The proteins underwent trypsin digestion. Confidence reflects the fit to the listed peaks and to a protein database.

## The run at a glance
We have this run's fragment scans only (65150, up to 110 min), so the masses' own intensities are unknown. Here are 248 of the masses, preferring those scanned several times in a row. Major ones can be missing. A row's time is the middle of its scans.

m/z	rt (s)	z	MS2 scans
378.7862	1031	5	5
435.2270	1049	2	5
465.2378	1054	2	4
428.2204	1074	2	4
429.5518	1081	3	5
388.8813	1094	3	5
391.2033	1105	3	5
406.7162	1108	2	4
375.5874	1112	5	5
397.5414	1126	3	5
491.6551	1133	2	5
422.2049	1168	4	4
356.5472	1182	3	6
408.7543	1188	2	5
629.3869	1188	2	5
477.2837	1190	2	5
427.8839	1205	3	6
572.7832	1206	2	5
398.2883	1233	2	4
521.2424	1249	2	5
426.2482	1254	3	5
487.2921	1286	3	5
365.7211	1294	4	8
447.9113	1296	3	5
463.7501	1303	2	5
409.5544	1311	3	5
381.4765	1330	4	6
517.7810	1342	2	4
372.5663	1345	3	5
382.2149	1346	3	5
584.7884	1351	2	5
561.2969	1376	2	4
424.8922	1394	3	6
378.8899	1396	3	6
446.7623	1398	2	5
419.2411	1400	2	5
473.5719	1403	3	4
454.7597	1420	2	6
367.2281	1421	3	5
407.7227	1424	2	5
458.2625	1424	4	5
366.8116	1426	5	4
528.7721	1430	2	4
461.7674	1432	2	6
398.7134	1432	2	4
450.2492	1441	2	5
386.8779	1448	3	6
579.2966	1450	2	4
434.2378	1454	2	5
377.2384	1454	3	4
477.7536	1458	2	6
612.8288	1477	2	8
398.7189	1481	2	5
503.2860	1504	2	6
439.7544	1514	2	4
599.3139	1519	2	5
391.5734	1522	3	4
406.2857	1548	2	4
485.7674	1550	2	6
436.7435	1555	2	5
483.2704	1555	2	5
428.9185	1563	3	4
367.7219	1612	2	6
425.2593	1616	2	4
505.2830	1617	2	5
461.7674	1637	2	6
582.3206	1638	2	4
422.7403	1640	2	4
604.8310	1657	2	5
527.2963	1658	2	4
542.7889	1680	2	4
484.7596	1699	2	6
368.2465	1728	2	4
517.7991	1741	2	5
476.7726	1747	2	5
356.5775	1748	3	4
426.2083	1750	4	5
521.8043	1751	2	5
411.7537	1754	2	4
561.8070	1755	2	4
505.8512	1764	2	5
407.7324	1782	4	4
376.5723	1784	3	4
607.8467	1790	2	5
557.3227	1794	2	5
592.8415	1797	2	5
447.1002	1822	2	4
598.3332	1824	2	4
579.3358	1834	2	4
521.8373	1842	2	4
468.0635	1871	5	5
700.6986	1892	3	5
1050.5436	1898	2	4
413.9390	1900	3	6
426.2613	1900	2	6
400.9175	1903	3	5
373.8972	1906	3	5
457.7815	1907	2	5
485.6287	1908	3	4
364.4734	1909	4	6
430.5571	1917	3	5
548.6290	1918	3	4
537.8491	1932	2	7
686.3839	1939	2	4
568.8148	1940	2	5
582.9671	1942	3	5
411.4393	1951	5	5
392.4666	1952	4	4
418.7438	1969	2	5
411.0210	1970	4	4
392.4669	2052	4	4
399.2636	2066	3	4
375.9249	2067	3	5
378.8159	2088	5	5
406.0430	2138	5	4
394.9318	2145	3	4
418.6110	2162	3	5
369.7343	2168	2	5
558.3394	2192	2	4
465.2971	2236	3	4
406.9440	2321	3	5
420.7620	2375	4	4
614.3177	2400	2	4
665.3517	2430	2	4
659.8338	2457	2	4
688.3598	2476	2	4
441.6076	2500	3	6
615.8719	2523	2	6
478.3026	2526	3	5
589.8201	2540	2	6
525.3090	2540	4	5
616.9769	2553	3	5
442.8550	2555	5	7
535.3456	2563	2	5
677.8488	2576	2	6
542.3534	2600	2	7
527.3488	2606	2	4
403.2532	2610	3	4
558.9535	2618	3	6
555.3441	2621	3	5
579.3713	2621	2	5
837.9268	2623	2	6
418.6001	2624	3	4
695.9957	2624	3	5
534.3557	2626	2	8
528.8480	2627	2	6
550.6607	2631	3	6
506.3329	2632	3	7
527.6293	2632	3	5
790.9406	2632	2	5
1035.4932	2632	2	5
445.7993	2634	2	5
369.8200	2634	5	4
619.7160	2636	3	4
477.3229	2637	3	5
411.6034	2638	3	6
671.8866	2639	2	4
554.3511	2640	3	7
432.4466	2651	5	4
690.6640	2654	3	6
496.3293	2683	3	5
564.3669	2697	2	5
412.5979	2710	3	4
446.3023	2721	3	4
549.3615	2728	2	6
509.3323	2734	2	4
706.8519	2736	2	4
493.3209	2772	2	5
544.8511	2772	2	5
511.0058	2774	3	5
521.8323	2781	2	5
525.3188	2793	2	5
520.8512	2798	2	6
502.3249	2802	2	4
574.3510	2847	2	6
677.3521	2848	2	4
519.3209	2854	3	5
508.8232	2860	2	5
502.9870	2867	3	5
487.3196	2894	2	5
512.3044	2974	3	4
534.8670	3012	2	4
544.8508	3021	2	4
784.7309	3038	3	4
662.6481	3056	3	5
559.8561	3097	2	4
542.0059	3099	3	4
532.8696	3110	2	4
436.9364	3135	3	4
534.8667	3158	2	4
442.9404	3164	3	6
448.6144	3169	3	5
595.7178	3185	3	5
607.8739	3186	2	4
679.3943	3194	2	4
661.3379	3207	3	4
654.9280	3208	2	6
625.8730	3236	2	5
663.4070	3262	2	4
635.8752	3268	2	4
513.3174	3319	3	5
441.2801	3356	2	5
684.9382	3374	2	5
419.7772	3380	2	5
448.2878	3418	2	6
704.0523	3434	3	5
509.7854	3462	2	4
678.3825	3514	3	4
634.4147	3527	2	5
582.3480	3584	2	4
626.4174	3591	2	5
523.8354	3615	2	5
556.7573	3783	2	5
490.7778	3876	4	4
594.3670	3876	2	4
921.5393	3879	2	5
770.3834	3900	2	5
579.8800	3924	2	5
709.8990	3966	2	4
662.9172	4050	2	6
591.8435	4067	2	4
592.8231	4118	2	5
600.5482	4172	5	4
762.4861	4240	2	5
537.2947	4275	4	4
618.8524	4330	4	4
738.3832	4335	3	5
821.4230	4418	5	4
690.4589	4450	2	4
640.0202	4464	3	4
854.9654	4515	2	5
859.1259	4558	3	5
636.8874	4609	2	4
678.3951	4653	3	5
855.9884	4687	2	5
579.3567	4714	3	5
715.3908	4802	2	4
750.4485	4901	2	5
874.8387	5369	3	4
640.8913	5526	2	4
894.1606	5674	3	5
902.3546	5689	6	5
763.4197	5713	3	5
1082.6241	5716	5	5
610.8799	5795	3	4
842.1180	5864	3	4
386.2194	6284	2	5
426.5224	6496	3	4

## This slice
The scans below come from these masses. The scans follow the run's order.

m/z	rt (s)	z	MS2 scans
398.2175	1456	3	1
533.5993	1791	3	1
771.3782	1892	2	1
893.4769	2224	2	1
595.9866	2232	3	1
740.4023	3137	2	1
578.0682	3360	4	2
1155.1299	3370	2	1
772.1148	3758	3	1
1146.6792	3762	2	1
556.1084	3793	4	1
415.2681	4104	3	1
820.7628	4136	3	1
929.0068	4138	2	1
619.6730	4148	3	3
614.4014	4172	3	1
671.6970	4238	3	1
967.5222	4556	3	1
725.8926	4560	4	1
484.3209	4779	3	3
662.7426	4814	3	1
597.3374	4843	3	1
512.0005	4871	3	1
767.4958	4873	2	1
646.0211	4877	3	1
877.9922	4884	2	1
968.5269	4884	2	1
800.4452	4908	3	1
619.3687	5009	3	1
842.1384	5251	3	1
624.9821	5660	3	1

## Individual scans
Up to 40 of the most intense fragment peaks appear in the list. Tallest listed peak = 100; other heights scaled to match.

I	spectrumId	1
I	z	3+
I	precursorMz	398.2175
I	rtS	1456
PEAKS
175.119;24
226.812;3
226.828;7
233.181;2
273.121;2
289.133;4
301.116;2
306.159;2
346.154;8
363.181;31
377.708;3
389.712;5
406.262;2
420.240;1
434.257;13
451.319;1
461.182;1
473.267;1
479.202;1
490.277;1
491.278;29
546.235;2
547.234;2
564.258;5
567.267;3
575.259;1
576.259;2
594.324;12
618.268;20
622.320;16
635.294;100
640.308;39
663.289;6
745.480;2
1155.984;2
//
Peak labels: none
Call: no peptide assigned

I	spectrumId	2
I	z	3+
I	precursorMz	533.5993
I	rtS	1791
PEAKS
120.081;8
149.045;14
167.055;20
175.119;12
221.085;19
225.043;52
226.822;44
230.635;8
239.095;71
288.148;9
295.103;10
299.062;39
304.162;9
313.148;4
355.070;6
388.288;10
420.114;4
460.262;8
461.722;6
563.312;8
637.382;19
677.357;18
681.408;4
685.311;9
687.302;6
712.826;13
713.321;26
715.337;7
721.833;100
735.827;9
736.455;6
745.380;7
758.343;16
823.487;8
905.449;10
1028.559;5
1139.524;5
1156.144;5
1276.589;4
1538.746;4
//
Peak labels:
y1 +R: 175.119
y2 +E: 304.162
y3 +R: 460.262
y3++: 230.635
y4++ +D: 288.148
y7++ +FAE: 461.722
b4: 563.312
b5 +N: 677.357
b9: 1139.524
y5-NH3: 687.302
y6-NH3: 758.343
imm F: 120.081
Call: [TMTpro]-GGSGNFAEDRER, confident, 99%

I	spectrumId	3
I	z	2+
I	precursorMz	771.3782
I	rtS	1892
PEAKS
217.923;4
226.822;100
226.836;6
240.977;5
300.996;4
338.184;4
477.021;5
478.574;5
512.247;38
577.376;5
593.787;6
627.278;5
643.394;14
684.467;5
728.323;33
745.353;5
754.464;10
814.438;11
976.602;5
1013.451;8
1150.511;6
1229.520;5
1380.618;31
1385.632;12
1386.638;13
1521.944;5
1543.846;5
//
Peak labels:
y2 +YR: 338.184
y4 +SS: 512.247
y5 +D: 627.278
y6 +T: 728.323
y9 +GID: 1013.451
y10 +H: 1150.511
b5: 814.438
b9-H2O++: 593.787
Call: [TMTpro]-SHGIDTDSSYR, confident, 99%

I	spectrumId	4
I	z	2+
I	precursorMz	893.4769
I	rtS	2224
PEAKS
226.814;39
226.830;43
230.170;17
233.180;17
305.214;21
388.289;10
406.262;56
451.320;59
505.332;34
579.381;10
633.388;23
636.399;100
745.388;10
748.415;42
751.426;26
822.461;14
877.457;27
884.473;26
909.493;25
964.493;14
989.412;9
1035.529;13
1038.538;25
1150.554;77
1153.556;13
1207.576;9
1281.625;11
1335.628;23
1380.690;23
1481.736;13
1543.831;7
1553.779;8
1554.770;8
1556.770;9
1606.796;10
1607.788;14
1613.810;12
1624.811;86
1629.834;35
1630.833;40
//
Peak labels:
y1 +K[TMTpro]: 451.320
y2 +Q: 579.381
y3 +G: 636.399
y4 +D: 751.426
y5 +A: 822.461
y6 +S: 909.493
y7 +E: 1038.538
y8 +D: 1153.556
y9 +Q: 1281.625
y10 +V: 1380.690
b1 +[TMTpro]-T: 406.262
b2 +V: 505.332
b3 +Q: 633.388
b4 +D: 748.415
b5 +E: 877.457
b6 +S: 964.493
b7 +A: 1035.529
b8 +D: 1150.554
b9 +G: 1207.576
b10 +Q: 1335.628
p-H2O++: 884.473
tag ion: 305.214
Call: [TMTpro]-TVQDESADGQK[TMTpro], confident, 99%

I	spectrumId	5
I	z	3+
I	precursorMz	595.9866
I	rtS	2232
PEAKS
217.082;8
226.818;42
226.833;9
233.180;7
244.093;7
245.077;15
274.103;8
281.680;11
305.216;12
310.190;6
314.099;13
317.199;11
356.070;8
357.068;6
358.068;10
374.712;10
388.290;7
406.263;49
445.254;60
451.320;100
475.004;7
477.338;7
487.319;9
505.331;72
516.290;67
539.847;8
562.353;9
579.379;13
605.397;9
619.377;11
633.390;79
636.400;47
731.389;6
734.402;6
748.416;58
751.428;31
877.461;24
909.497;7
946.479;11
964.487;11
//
Same neutral mass as scan 4, in a different charge state and at about the same time. The peaks in common include scan 4's b4, b5, b6, y1, y2, y3, y4 and y6.
Peak labels:
y1 +K[TMTpro]: 451.320
y2 +Q: 579.379
y3 +G: 636.400
y4 +D: 751.428
y6 +SA: 909.497
b1 +[TMTpro]-T: 406.263
b2 +V: 505.331
b3 +Q: 633.390
b4 +D: 748.416
b5 +E: 877.461
b6 +S: 964.487
y2-NH3: 562.353
y2-NH3++: 281.680
y3-NH3: 619.377
y3-NH3++: 310.190
y4-NH3: 734.402
b2-H2O: 487.319
b4-NH3: 731.389
b6-H2O: 946.479
a2: 477.338
a3: 605.397
int ES: 217.082
int QD: 244.093
int DE: 245.077
int SAD: 274.103
tag ion: 305.216
Call: [TMTpro]-TVQDESADGQK[TMTpro], confident, 99%

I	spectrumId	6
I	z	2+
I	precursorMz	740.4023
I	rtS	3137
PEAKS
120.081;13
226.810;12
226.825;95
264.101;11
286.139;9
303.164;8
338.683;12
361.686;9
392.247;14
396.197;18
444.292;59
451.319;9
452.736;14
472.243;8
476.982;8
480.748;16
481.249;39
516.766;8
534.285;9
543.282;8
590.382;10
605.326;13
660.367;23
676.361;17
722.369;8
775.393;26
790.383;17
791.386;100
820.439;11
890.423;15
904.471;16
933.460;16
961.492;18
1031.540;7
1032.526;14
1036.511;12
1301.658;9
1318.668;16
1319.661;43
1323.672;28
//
Peak labels:
y4: 444.292
y6 +TD: 660.367
y7 +D: 775.393
y8 +N[Deamidated]: 890.423
b1 +[TMTpro]-S: 392.247
b3 +VV: 590.382
b5 +N[Deamidated]D: 820.439
b7 +TD: 1036.511
int DGI: 286.139
Call: [TMTpro]-SVVN[Deamidated]DTDGIVR, confident, 99%

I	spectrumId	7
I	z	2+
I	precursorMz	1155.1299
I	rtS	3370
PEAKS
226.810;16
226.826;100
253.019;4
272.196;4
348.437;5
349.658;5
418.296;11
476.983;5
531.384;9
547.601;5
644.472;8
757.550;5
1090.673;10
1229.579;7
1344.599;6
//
Peak labels:
y11: 1229.579
y12 +D: 1344.599
b1 +[TMTpro]-I: 418.296
b2 +L: 531.384
b3 +I: 644.472
b4 +L: 757.550
Call: [TMTpro]-ILILHADHEQNASTSTVR, fairly confident, 90%

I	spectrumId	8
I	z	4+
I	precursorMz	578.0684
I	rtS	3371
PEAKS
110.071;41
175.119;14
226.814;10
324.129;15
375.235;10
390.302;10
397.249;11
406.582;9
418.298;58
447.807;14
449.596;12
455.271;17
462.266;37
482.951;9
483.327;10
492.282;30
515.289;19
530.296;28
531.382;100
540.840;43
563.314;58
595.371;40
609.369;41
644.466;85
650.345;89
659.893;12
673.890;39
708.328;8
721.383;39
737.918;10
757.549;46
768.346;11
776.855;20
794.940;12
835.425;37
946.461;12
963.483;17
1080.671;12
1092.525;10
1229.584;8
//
The same neutral mass as scan 7, in a different charge state and at about the same time. The peaks in common include that scan's b1, b2, b3, b4 and y11.
Peak labels:
y1 +R: 175.119
y3 +TV: 375.235
y4 +S: 462.266
y5 +T: 563.314
y6 +S: 650.345
y7 +A: 721.383
y8 +N: 835.425
y9 +Q: 963.483
y10 +E: 1092.525
y11 +H: 1229.584
y13++ +AD: 708.328
y14++ +H: 776.855
b1 +[TMTpro]-I: 418.298
b2 +L: 531.382
b3 +I: 644.466
b4 +L: 757.549
b5++ +H: 447.807
b6++ +A: 483.327
b7 +D: 1080.671
b7++: 540.840
b8++ +H: 609.369
b8+++: 406.582
b9++ +E: 673.890
b9+++: 449.596
b10++ +Q: 737.918
b10+++: 492.282
b11++ +N: 794.940
b11+++: 530.296
y9-NH3: 946.461
y14-NH3++: 768.346
a1: 390.302
int HAD: 324.129
imm H: 110.071
Call: [TMTpro]-ILILHADHEQNASTSTVR, confident, 99%

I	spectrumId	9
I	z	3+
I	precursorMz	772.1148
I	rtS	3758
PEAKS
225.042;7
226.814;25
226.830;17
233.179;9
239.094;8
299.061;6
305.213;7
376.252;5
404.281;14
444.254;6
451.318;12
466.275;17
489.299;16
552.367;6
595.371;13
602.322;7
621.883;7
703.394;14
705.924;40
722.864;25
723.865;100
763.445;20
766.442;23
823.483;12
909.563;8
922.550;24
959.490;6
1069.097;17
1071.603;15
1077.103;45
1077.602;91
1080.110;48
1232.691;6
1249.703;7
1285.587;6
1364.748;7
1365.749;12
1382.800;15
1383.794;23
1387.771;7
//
Peak labels:
y4: 444.254
y6 +AS: 602.322
y10: 959.490
y14: 1383.794
b3++ +[TMTpro]-K[TMTpro]GD[Cation:Na]: 466.275
b6++ +VVI: 621.883
p-NH3+++: 766.442
tag ion: 305.213
Call: [TMTpro]-K[TMTpro]GDVVILSGNVASPATR plus a sodium ion in place of a proton (+21.982 Da), site not determined, tentative, 40%

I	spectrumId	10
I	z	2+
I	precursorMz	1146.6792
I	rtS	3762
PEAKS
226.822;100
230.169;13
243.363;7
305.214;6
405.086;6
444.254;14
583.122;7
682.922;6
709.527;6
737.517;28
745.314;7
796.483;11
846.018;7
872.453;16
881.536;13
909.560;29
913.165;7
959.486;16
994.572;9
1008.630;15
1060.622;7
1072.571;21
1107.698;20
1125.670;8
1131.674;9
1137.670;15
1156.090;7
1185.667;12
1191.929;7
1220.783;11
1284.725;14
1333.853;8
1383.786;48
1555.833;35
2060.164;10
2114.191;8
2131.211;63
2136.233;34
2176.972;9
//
Peak labels:
y4: 444.254
y9: 872.453
y10 +S: 959.486
y11 +L: 1072.571
y12 +I: 1185.667
y13 +V: 1284.725
y14 +V: 1383.786
y16 +GD: 1555.833
b1 +[TMTpro]-K[TMTpro]: 737.517
b3 +GD: 909.560
b4 +V: 1008.630
b5 +V: 1107.698
b6 +I: 1220.783
b7 +L: 1333.853
b10++ +SGN: 796.483
b11++ +V: 846.018
b12++ +A: 881.536
p-H2O++: 1137.670
tag ion: 305.214
Call: [TMTpro]-K[TMTpro]GDVVILSGNVASPATR, confident, 99%

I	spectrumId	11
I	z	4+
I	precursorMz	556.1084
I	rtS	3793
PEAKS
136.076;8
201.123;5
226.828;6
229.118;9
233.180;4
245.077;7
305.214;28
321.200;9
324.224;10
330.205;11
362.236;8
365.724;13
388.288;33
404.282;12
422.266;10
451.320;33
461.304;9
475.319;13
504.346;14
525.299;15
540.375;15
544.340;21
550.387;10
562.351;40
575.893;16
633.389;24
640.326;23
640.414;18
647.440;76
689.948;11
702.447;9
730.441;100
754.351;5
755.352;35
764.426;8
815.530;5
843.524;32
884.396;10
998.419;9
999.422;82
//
Peak labels:
y1 +K[TMTpro]: 451.320
y2 +V: 550.387
y3 +P: 647.440
y3++: 324.224
y4++ +K[TMTpro]: 540.375
y5++ +A: 575.893
y6++ +E: 640.414
y7++ +V: 689.948
b1 +[TMTpro]-V: 404.282
b2 +A: 475.319
b3 +S: 562.351
b5 +PA: 730.441
b6 +I: 843.524
b3-H2O: 544.340
a5: 702.447
a6: 815.530
int VE-CO: 201.123
int VE: 229.118
int AK[TMTpro]: 504.346
int EAK[TMTpro]: 633.389
tag ion: 305.214
Call: [TMTpro]-VASPAIVEAK[TMTpro]PVK[TMTpro], confident, 99%

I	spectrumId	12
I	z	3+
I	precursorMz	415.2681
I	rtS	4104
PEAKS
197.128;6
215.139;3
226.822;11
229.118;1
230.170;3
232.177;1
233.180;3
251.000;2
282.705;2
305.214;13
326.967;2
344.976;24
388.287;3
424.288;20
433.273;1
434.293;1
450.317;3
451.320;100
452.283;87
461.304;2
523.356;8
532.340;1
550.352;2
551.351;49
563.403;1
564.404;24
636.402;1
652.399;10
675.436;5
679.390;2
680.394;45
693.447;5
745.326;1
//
Peak labels: none
Call: no reliable match

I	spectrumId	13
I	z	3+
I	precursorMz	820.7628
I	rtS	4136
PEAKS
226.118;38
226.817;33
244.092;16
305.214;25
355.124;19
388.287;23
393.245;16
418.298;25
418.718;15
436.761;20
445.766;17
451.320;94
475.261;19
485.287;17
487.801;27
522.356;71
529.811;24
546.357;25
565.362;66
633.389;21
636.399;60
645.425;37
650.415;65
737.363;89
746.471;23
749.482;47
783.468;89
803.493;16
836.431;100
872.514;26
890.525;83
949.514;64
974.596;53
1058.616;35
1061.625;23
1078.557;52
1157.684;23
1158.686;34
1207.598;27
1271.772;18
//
Peak labels:
y1 +K[TMTpro]: 451.320
y2 +N: 565.362
y3 +A: 636.399
y4 +F: 783.468
b4: 737.363
b5 +V: 836.431
b6 +L: 949.514
b7 +E: 1078.557
b8 +E: 1207.598
int QD: 244.092
tag ion: 305.214
Call: [TMTpro]-ESTDVLEEQDQVFANK[TMTpro], confident, 99%
Probably mixed in: [TMTpro]-IQVTGSPAVLQSPQVQAK[TMTpro] (3+), giving y2 522.356, b2 546.357, b3 645.425, y3 650.415, b4 746.471, y4 749.482, b5 803.493, b6 890.525, y6 974.596, b8 1058.616, y7 1061.625, b9 1157.684

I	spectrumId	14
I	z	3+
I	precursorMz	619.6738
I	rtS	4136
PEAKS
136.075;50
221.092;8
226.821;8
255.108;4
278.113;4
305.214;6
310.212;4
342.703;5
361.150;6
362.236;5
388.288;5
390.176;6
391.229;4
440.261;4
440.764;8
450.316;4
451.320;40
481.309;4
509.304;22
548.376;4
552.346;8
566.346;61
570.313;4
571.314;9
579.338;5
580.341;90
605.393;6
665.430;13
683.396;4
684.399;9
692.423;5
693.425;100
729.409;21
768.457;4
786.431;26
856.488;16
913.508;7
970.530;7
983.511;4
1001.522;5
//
Peak labels:
y1 +K[TMTpro]: 451.320
y2 +D: 566.346
y3 +Y: 729.409
y4 +G: 786.431
y7 +GGT: 1001.522
b1 +[TMTpro]-G: 362.236
b2 +F: 509.304
b3 +A: 580.341
b4 +I: 693.425
b5 +Y: 856.488
b6 +G: 913.508
b7 +G: 970.530
y7-H2O: 983.511
a2: 481.309
a3: 552.346
a4: 665.430
int YG: 221.092
int YGG: 278.113
imm Y: 136.075
tag ion: 305.214
Call: [TMTpro]-GFAIYGGTGYDK[TMTpro], confident, 99%

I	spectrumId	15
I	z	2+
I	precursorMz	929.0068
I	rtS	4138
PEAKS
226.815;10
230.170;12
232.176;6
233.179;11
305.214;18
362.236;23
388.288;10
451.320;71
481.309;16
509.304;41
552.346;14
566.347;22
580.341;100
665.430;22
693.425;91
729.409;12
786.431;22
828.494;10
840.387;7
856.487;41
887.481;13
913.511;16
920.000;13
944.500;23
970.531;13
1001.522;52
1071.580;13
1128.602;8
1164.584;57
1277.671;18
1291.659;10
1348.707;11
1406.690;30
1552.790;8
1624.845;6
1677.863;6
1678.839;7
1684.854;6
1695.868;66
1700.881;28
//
The same neutral mass as scan 14, in a different charge state and at about the same time. The peaks in common include that scan's b5, b6, b7, y1, y2, y3, y4 and y7.
Peak labels:
y1 +K[TMTpro]: 451.320
y2 +D: 566.347
y3 +Y: 729.409
y4 +G: 786.431
y5 +T: 887.481
y6 +G: 944.500
y7 +G: 1001.522
y8 +Y: 1164.584
y9 +I: 1277.671
y10 +A: 1348.707
b1 +[TMTpro]-G: 362.236
b2 +F: 509.304
b3 +A: 580.341
b4 +I: 693.425
b5 +Y: 856.487
b6 +G: 913.511
b7 +G: 970.531
b8 +T: 1071.580
b9 +G: 1128.602
b10 +Y: 1291.659
b11 +D: 1406.690
a2: 481.309
a3: 552.346
a4: 665.430
a5: 828.494
p-H2O++: 920.000
tag ion: 305.214
Call: [TMTpro]-GFAIYGGTGYDK[TMTpro], confident, 99%

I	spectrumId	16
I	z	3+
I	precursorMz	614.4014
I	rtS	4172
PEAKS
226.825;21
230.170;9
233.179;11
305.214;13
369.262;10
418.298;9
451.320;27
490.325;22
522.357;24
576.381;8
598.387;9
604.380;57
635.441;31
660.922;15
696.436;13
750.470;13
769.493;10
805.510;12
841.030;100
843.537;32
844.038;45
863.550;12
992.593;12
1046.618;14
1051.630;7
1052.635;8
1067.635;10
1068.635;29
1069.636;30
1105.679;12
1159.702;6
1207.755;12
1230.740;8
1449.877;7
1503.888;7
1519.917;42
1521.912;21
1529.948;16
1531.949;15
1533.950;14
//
Peak labels: none
Call: unknown

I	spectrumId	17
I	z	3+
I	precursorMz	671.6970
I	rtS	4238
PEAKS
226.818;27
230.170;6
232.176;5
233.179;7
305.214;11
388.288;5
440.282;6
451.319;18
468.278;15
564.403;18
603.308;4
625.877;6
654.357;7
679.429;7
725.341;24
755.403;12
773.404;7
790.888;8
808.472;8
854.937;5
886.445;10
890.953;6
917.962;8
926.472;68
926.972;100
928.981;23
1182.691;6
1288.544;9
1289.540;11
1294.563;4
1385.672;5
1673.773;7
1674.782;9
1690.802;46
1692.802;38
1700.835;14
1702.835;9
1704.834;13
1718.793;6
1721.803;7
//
Peak labels:
y1 +K[TMTpro]: 451.319
y2 +L: 564.403
y3 +D: 679.429
y4 +E: 808.472
y9++: 773.404
b1 +[TMTpro]-Y: 468.278
b2 +W: 654.357
b3 +T: 755.403
b4 +M: 886.445
b6++ +YR: 603.308
b8++ +ED: 725.341
a1: 440.282
tag ion: 305.214
Call: [TMTpro]-YWTMYREDLK[TMTpro], confident, 99%

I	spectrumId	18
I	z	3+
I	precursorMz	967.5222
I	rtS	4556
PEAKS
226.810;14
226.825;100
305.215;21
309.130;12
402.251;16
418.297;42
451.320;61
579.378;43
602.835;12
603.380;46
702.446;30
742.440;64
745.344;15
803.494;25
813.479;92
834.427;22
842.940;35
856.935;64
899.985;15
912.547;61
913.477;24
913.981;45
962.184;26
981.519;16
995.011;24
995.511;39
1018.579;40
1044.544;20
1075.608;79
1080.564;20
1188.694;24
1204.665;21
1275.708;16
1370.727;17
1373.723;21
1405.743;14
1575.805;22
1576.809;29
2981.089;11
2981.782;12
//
Peak labels:
y1 +K[TMTpro]: 451.320
y2 +Q: 579.378
y3 +Y: 742.440
y4 +A: 813.479
y5 +V: 912.547
y6 +Y: 1075.608
y7 +L: 1188.694
b1 +[TMTpro]-I: 418.297
b3 +GQ: 603.380
b4 +V: 702.446
b5 +T: 803.494
b7 +SQ: 1018.579
b8 +W: 1204.665
b9 +A: 1275.708
b12 +EGN: 1575.805
b13++ +H: 856.935
b14++ +L: 913.477
b15++ +Y: 995.011
b16++ +V: 1044.544
int GNH: 309.130
tag ion: 305.215
b14++ 13C: 913.981
b15++ 13C: 995.511
b12 13C: 1576.809
Call: [TMTpro]-IGQVTSQWAEGNHLYVAYQK[TMTpro], confident, 99%

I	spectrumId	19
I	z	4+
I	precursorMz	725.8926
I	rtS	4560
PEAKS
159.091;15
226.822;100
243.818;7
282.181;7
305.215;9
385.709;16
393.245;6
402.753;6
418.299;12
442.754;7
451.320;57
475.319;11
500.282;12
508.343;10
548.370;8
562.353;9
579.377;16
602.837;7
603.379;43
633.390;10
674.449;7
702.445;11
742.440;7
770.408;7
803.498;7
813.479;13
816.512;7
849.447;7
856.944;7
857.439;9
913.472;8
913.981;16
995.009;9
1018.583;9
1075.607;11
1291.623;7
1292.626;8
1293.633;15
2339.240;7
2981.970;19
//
Same neutral mass as scan 18, at another charge and at about the same time. Recurring here: that scan's b13++, b14++, b15++, y1, y2, y3, y4 and y6.
Peak labels:
y1 +K[TMTpro]: 451.320
y2 +Q: 579.377
y3 +Y: 742.440
y4 +A: 813.479
y6 +YV: 1075.607
b1 +[TMTpro]-I: 418.299
b2 +G: 475.319
b3 +Q: 603.379
b4 +V: 702.445
b5 +T: 803.498
b7 +SQ: 1018.583
b13++: 856.944
b14++ +L: 913.472
b15++ +Y: 995.009
y2-NH3: 562.353
a4: 674.449
imm W: 159.091
tag ion: 305.215
b13++ 13C: 857.439
b14++ 13C: 913.981
Call: [TMTpro]-IGQVTSQWAEGNHLYVAYQK[TMTpro], confident, 99%

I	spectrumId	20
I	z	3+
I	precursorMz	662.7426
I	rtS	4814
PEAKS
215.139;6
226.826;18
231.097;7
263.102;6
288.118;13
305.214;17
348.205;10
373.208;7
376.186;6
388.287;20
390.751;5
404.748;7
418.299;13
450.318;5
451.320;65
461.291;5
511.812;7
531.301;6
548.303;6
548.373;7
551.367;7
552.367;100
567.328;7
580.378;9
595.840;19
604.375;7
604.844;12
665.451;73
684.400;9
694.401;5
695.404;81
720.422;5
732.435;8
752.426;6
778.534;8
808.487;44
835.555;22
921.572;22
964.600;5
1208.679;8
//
Peak labels:
y1 +K[TMTpro]: 451.320
y2 +T: 552.367
y3 +I: 665.451
y4 +I: 778.534
y5 +G: 835.555
y6 +E: 964.600
b2 +K[TMTpro]F: 580.378
b3 +D: 695.404
b3++: 348.205
b4 +I: 808.487
b4++: 404.748
b5 +L: 921.572
b5++: 461.291
b6++ +T: 511.812
b8 +EG: 1208.679
b8++: 604.844
b7-H2O++: 567.328
b8-H2O++: 595.840
int LT: 215.139
int TE: 231.097
int FD: 263.102
int TEG: 288.118
int FDI: 376.186
tag ion: 305.214
Call: K[TMTpro]FDILTEGIITK[TMTpro], fairly confident, 95%

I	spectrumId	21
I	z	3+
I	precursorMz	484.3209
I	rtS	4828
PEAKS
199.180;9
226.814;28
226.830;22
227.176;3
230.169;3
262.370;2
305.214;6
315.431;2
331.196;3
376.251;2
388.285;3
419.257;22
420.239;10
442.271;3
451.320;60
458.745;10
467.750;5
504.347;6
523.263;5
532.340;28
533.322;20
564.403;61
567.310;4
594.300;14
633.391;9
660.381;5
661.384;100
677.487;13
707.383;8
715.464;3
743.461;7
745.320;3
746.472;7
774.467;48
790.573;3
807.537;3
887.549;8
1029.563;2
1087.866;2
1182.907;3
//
Peak labels:
y1 +K[TMTpro]: 451.320
y2 +L: 564.403
y3 +I: 677.487
y4 +I: 790.573
b1 +[TMTpro]-N: 419.257
b2 +L: 532.340
b3 +E: 661.384
b4 +I: 774.467
b5 +I: 887.549
a2: 504.347
a3: 633.391
a4: 746.472
int II-CO: 199.180
int II: 227.176
tag ion: 305.214
Call: [TMTpro]-NLEIILK[TMTpro], confident, 98%

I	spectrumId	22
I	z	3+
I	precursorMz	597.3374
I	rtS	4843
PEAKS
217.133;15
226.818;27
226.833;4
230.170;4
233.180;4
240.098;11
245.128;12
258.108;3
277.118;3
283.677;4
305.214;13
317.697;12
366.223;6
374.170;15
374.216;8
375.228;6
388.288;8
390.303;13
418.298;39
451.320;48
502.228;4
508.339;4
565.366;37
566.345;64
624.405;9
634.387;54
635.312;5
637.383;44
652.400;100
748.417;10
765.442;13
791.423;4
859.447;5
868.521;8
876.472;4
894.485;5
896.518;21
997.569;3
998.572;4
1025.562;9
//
Peak labels:
y1 +K[TMTpro]: 451.320
y2 +D: 566.345
y2++: 283.677
y3 +A: 637.383
y4 +Q: 765.442
y5 +E: 894.485
b1 +[TMTpro]-I: 418.298
b2 +F: 565.366
b3 +S: 652.400
b5 +PF: 896.518
b6 +E: 1025.562
y4-NH3: 748.417
y4-H2O++: 374.216
y5-H2O: 876.472
b3-H2O: 634.387
a1: 390.303
a3: 624.405
a5: 868.521
a6: 997.569
int PF-CO: 217.133
int EQ-H2O: 240.098
int PF: 245.128
int EQ: 258.108
int FE: 277.118
int PFE: 374.170
int PFEQ: 502.228
tag ion: 305.214
a6 13C: 998.572
Call: [TMTpro]-IFSPFEQADK[TMTpro], confident, 99%

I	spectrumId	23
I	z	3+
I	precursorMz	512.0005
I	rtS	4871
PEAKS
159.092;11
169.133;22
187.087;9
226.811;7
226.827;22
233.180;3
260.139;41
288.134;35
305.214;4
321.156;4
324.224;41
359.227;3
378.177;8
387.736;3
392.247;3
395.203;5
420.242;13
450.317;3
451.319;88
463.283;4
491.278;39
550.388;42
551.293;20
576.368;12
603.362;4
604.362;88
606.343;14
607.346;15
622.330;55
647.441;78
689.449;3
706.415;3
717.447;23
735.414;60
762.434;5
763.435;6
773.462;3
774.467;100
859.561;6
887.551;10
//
Peak labels:
y1 +K[TMTpro]: 451.319
y2 +V: 550.388
y3 +P: 647.441
y3++: 324.224
b1 +[TMTpro]-D: 420.242
b2 +A: 491.278
b3 +L: 604.362
b4 +L: 717.447
b5 +G: 774.467
b6 +L: 887.551
a1: 392.247
a2: 463.283
a3: 576.368
a4: 689.449
a6: 859.561
tag ion: 305.214
Call: [TMTpro]-DALLGLPVK[TMTpro], confident, 99%

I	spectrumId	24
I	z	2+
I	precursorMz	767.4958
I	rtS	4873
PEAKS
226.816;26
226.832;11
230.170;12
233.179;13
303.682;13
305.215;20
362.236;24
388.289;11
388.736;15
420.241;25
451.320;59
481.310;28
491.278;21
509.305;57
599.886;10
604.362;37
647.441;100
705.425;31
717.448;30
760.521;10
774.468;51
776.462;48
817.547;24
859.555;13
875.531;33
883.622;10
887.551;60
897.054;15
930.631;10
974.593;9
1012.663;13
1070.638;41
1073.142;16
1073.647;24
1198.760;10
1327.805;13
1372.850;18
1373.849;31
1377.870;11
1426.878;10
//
Same neutral mass as scan 23, in a different charge state and at about the same time. Recurring here: that scan's b1, b2, b3, b4, b5, b6, y1 and y3.
Peak labels:
y1 +K[TMTpro]: 451.320
y3 +PV: 647.441
y4 +L: 760.521
y5 +G: 817.547
y6 +L: 930.631
b1 +[TMTpro]-D: 420.241
b2 +A: 491.278
b3 +L: 604.362
b4 +L: 717.448
b5 +G: 774.468
b6 +L: 887.551
a6: 859.555
tag ion: 305.215
Call: [TMTpro]-DALLGLPVK[TMTpro], confident, 99%
Probably mixed in: [TMTpro]-GFPVAVVESVEK[TMTpro]K[TMTpro] (3+), giving b2 509.305, b4 705.425, b5 776.462, b6 875.531, y2 883.622, b7 974.593, y3 1012.663, y5 1198.760, y6 1327.805, y7 1426.878

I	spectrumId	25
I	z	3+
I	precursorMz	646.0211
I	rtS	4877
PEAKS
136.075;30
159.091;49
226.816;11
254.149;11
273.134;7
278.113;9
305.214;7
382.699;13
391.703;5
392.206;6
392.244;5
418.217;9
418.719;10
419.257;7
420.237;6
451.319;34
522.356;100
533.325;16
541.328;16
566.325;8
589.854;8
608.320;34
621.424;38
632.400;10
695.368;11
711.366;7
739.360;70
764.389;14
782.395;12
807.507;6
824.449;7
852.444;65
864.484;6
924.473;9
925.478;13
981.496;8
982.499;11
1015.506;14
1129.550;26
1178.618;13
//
Peak labels:
y1 +K[TMTpro]: 451.319
y2 +A: 522.356
y3 +V: 621.424
y4 +W: 807.507
b1 +[TMTpro]-S: 392.244
b3 +SE: 608.320
b4 +M: 739.360
b5 +L: 852.444
b6 +Y: 1015.506
b7 +N: 1129.550
y10-NH3++: 764.389
a4: 711.366
a5: 824.449
int YN: 278.113
imm Y: 136.075
imm W: 159.091
tag ion: 305.214
Call: [TMTpro]-SSEMLYNWVAK[TMTpro], confident, 99%

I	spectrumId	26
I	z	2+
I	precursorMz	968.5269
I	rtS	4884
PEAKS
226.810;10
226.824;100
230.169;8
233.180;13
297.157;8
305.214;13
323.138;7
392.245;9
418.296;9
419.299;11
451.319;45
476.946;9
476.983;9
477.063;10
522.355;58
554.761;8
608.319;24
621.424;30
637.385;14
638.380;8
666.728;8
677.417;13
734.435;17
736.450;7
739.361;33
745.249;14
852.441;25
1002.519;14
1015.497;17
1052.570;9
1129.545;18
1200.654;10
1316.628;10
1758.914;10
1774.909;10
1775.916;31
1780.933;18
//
The same neutral mass as scan 25, in a different charge state and at about the same time. Shared peaks include that scan's b3, b4, b5, b6, b7, y1, y2 and y3.
Peak labels:
y1 +K[TMTpro]: 451.319
y2 +A: 522.355
y3 +V: 621.424
b1 +[TMTpro]-S: 392.245
b3 +SE: 608.319
b4 +M: 739.361
b5 +L: 852.441
b6 +Y: 1015.497
b7 +N: 1129.545
tag ion: 305.214
Call: [TMTpro]-SSEMLYNWVAK[TMTpro], confident, 99%

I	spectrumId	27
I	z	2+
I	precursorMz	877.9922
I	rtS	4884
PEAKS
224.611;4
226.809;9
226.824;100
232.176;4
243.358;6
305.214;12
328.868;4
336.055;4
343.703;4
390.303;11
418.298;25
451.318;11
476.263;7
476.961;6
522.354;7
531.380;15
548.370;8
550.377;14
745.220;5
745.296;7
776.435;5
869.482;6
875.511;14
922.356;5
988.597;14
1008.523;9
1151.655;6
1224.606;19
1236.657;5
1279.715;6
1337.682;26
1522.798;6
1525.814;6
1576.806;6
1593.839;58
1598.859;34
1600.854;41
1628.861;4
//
Peak labels:
y4: 476.263
y8: 1008.523
y10 +SE: 1224.606
y11 +I: 1337.682
b1 +[TMTpro]-L: 418.298
b2 +I: 531.380
b5 +SEQ: 875.511
b6 +I: 988.597
b7 +Y: 1151.655
b8 +Q: 1279.715
a1: 390.303
p-NH3++: 869.482
tag ion: 305.214
Call: [TMTpro]-LISEQIYQIGMR, confident, 99%

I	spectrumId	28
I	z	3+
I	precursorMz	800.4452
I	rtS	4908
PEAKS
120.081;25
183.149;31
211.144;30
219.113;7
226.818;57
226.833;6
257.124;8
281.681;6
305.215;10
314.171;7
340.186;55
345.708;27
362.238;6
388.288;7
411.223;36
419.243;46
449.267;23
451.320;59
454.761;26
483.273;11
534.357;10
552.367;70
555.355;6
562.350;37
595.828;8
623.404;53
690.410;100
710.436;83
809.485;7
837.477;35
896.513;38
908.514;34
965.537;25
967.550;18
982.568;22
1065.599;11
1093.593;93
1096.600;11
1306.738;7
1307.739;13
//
Peak labels:
y1 +K[TMTpro]: 451.320
y2 +T: 552.367
y3 +A: 623.404
y4 +S: 710.436
y5 +W: 896.513
y6 +A: 967.550
y7 +E: 1096.600
y9 +PL: 1306.738
b1 +[TMTpro]-G: 362.238
b2 +S: 449.267
b3 +I: 562.350
b4 +Q: 690.410
b5 +F: 837.477
b6 +A: 908.514
b7 +G: 965.537
b8 +Q: 1093.593
a3: 534.357
a5: 809.485
a8: 1065.599
int PL-CO: 183.149
int PL: 211.144
int FA: 219.113
int AGQ: 257.124
int LEA: 314.171
int PLE: 340.186
int PLEA: 411.223
imm F: 120.081
tag ion: 305.215
Call: [TMTpro]-GSIQFAGQPLEAWSATK[TMTpro], confident, 99%

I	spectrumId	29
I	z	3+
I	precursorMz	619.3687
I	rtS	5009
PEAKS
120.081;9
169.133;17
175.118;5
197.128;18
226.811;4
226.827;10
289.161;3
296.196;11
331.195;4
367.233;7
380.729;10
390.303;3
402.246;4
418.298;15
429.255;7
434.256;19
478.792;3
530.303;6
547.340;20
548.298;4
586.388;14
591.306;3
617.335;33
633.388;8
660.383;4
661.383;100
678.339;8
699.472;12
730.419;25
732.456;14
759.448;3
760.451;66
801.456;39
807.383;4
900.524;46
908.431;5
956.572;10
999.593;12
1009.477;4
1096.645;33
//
Peak labels:
y1 +R: 175.118
y2 +N: 289.161
y3 +L: 402.246
y4 +Q: 530.303
y5 +S: 617.335
y6 +L: 730.419
y7 +A: 801.456
y8 +V: 900.524
y9 +V: 999.593
y10 +P: 1096.645
b1 +[TMTpro]-E: 434.256
b2 +L: 547.340
b3 +N: 661.383
b4 +V: 760.451
b6 +PV: 956.572
a3: 633.388
a4: 732.456
int VP-CO: 169.133
int VP: 197.128
int VPV: 296.196
int PVVA: 367.233
Call: [TMTpro]-ELNVPVVALSQLNR, confident, 99%
Probably mixed in: [TMTpro]-IPALFTTESSELSR (3+), giving b3 586.388, y5 591.306, y6 678.339, b4 699.472, y7 807.383, y8 908.431, y9 1009.477

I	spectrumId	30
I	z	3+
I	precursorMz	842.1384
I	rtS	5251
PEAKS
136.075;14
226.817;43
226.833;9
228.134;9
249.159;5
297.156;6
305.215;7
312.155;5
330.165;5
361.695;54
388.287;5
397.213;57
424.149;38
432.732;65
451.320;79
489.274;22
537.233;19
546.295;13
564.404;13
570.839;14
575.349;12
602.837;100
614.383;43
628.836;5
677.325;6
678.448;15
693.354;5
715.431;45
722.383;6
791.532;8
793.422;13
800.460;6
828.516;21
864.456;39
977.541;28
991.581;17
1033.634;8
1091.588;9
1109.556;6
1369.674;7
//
Peak labels:
y1 +K[TMTpro]: 451.320
y2 +Y: 614.383
y3 +T: 715.431
y4 +L: 828.516
y5 +Y: 991.581
b3 +[TMTpro]-AAQ: 575.349
b4 +M[Oxidation]: 722.383
b5 +A: 793.422
b6 +A: 864.456
b7 +L: 977.541
b8 +N: 1091.588
b6-CH4SO: 800.460
int LSE-H2O: 312.155
int LSE: 330.165
imm Y: 136.075
tag ion: 305.215
Call: [TMTpro]-AAQM[Oxidation]AALNLSEIYLTYK[TMTpro], confident, 99%

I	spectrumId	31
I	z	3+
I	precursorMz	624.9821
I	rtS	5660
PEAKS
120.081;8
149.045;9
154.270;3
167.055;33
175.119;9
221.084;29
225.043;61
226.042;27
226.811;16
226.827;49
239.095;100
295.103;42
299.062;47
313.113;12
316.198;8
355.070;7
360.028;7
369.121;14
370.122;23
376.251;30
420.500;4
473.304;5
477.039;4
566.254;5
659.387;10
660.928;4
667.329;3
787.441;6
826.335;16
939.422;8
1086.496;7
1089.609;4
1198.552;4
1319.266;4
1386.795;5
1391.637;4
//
Peak labels:
y1 +R: 175.119
y4 +EFD: 566.254
y6 +ME: 826.335
y7 +I: 939.422
y8 +F: 1086.496
b1 +[TMTpro]-A: 376.251
b2 +P: 473.304
b3 +W: 659.387
b4 +Q: 787.441
imm F: 120.081
Call: [TMTpro]-APWQFIMEEFDR, fairly confident, 95%

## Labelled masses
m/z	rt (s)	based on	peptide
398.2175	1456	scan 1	unassigned
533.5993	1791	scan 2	[TMTpro]-GGSGNFAEDRER
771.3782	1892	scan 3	[TMTpro]-SHGIDTDSSYR
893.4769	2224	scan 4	[TMTpro]-TVQDESADGQK[TMTpro]
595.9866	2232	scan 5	[TMTpro]-TVQDESADGQK[TMTpro]
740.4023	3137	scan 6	[TMTpro]-SVVN[Deamidated]DTDGIVR
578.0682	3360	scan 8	[TMTpro]-ILILHADHEQNASTSTVR
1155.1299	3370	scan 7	[TMTpro]-ILILHADHEQNASTSTVR
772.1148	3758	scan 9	[TMTpro]-K[TMTpro]GDVVILSGNVASPATR, carrying a sodium ion in place of a proton (+21.982 Da) at an undetermined site (only a guess)
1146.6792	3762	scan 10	[TMTpro]-K[TMTpro]GDVVILSGNVASPATR
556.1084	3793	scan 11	[TMTpro]-VASPAIVEAK[TMTpro]PVK[TMTpro]
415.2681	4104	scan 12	unassigned
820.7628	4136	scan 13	[TMTpro]-ESTDVLEEQDQVFANK[TMTpro]
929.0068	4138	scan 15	[TMTpro]-GFAIYGGTGYDK[TMTpro]
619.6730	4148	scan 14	[TMTpro]-GFAIYGGTGYDK[TMTpro]
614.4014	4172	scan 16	unassigned
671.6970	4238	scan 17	[TMTpro]-YWTMYREDLK[TMTpro]
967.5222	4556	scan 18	[TMTpro]-IGQVTSQWAEGNHLYVAYQK[TMTpro]
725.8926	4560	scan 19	[TMTpro]-IGQVTSQWAEGNHLYVAYQK[TMTpro]
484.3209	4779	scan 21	[TMTpro]-NLEIILK[TMTpro]
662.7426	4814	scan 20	K[TMTpro]FDILTEGIITK[TMTpro]
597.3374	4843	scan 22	[TMTpro]-IFSPFEQADK[TMTpro]
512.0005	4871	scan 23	[TMTpro]-DALLGLPVK[TMTpro]
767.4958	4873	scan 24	[TMTpro]-DALLGLPVK[TMTpro]
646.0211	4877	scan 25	[TMTpro]-SSEMLYNWVAK[TMTpro]
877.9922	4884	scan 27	[TMTpro]-LISEQIYQIGMR
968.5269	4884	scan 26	[TMTpro]-SSEMLYNWVAK[TMTpro]
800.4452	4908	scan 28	[TMTpro]-GSIQFAGQPLEAWSATK[TMTpro]
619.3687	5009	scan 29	[TMTpro]-ELNVPVVALSQLNR
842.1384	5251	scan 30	[TMTpro]-AAQM[Oxidation]AALNLSEIYLTYK[TMTpro]
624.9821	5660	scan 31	[TMTpro]-APWQFIMEEFDR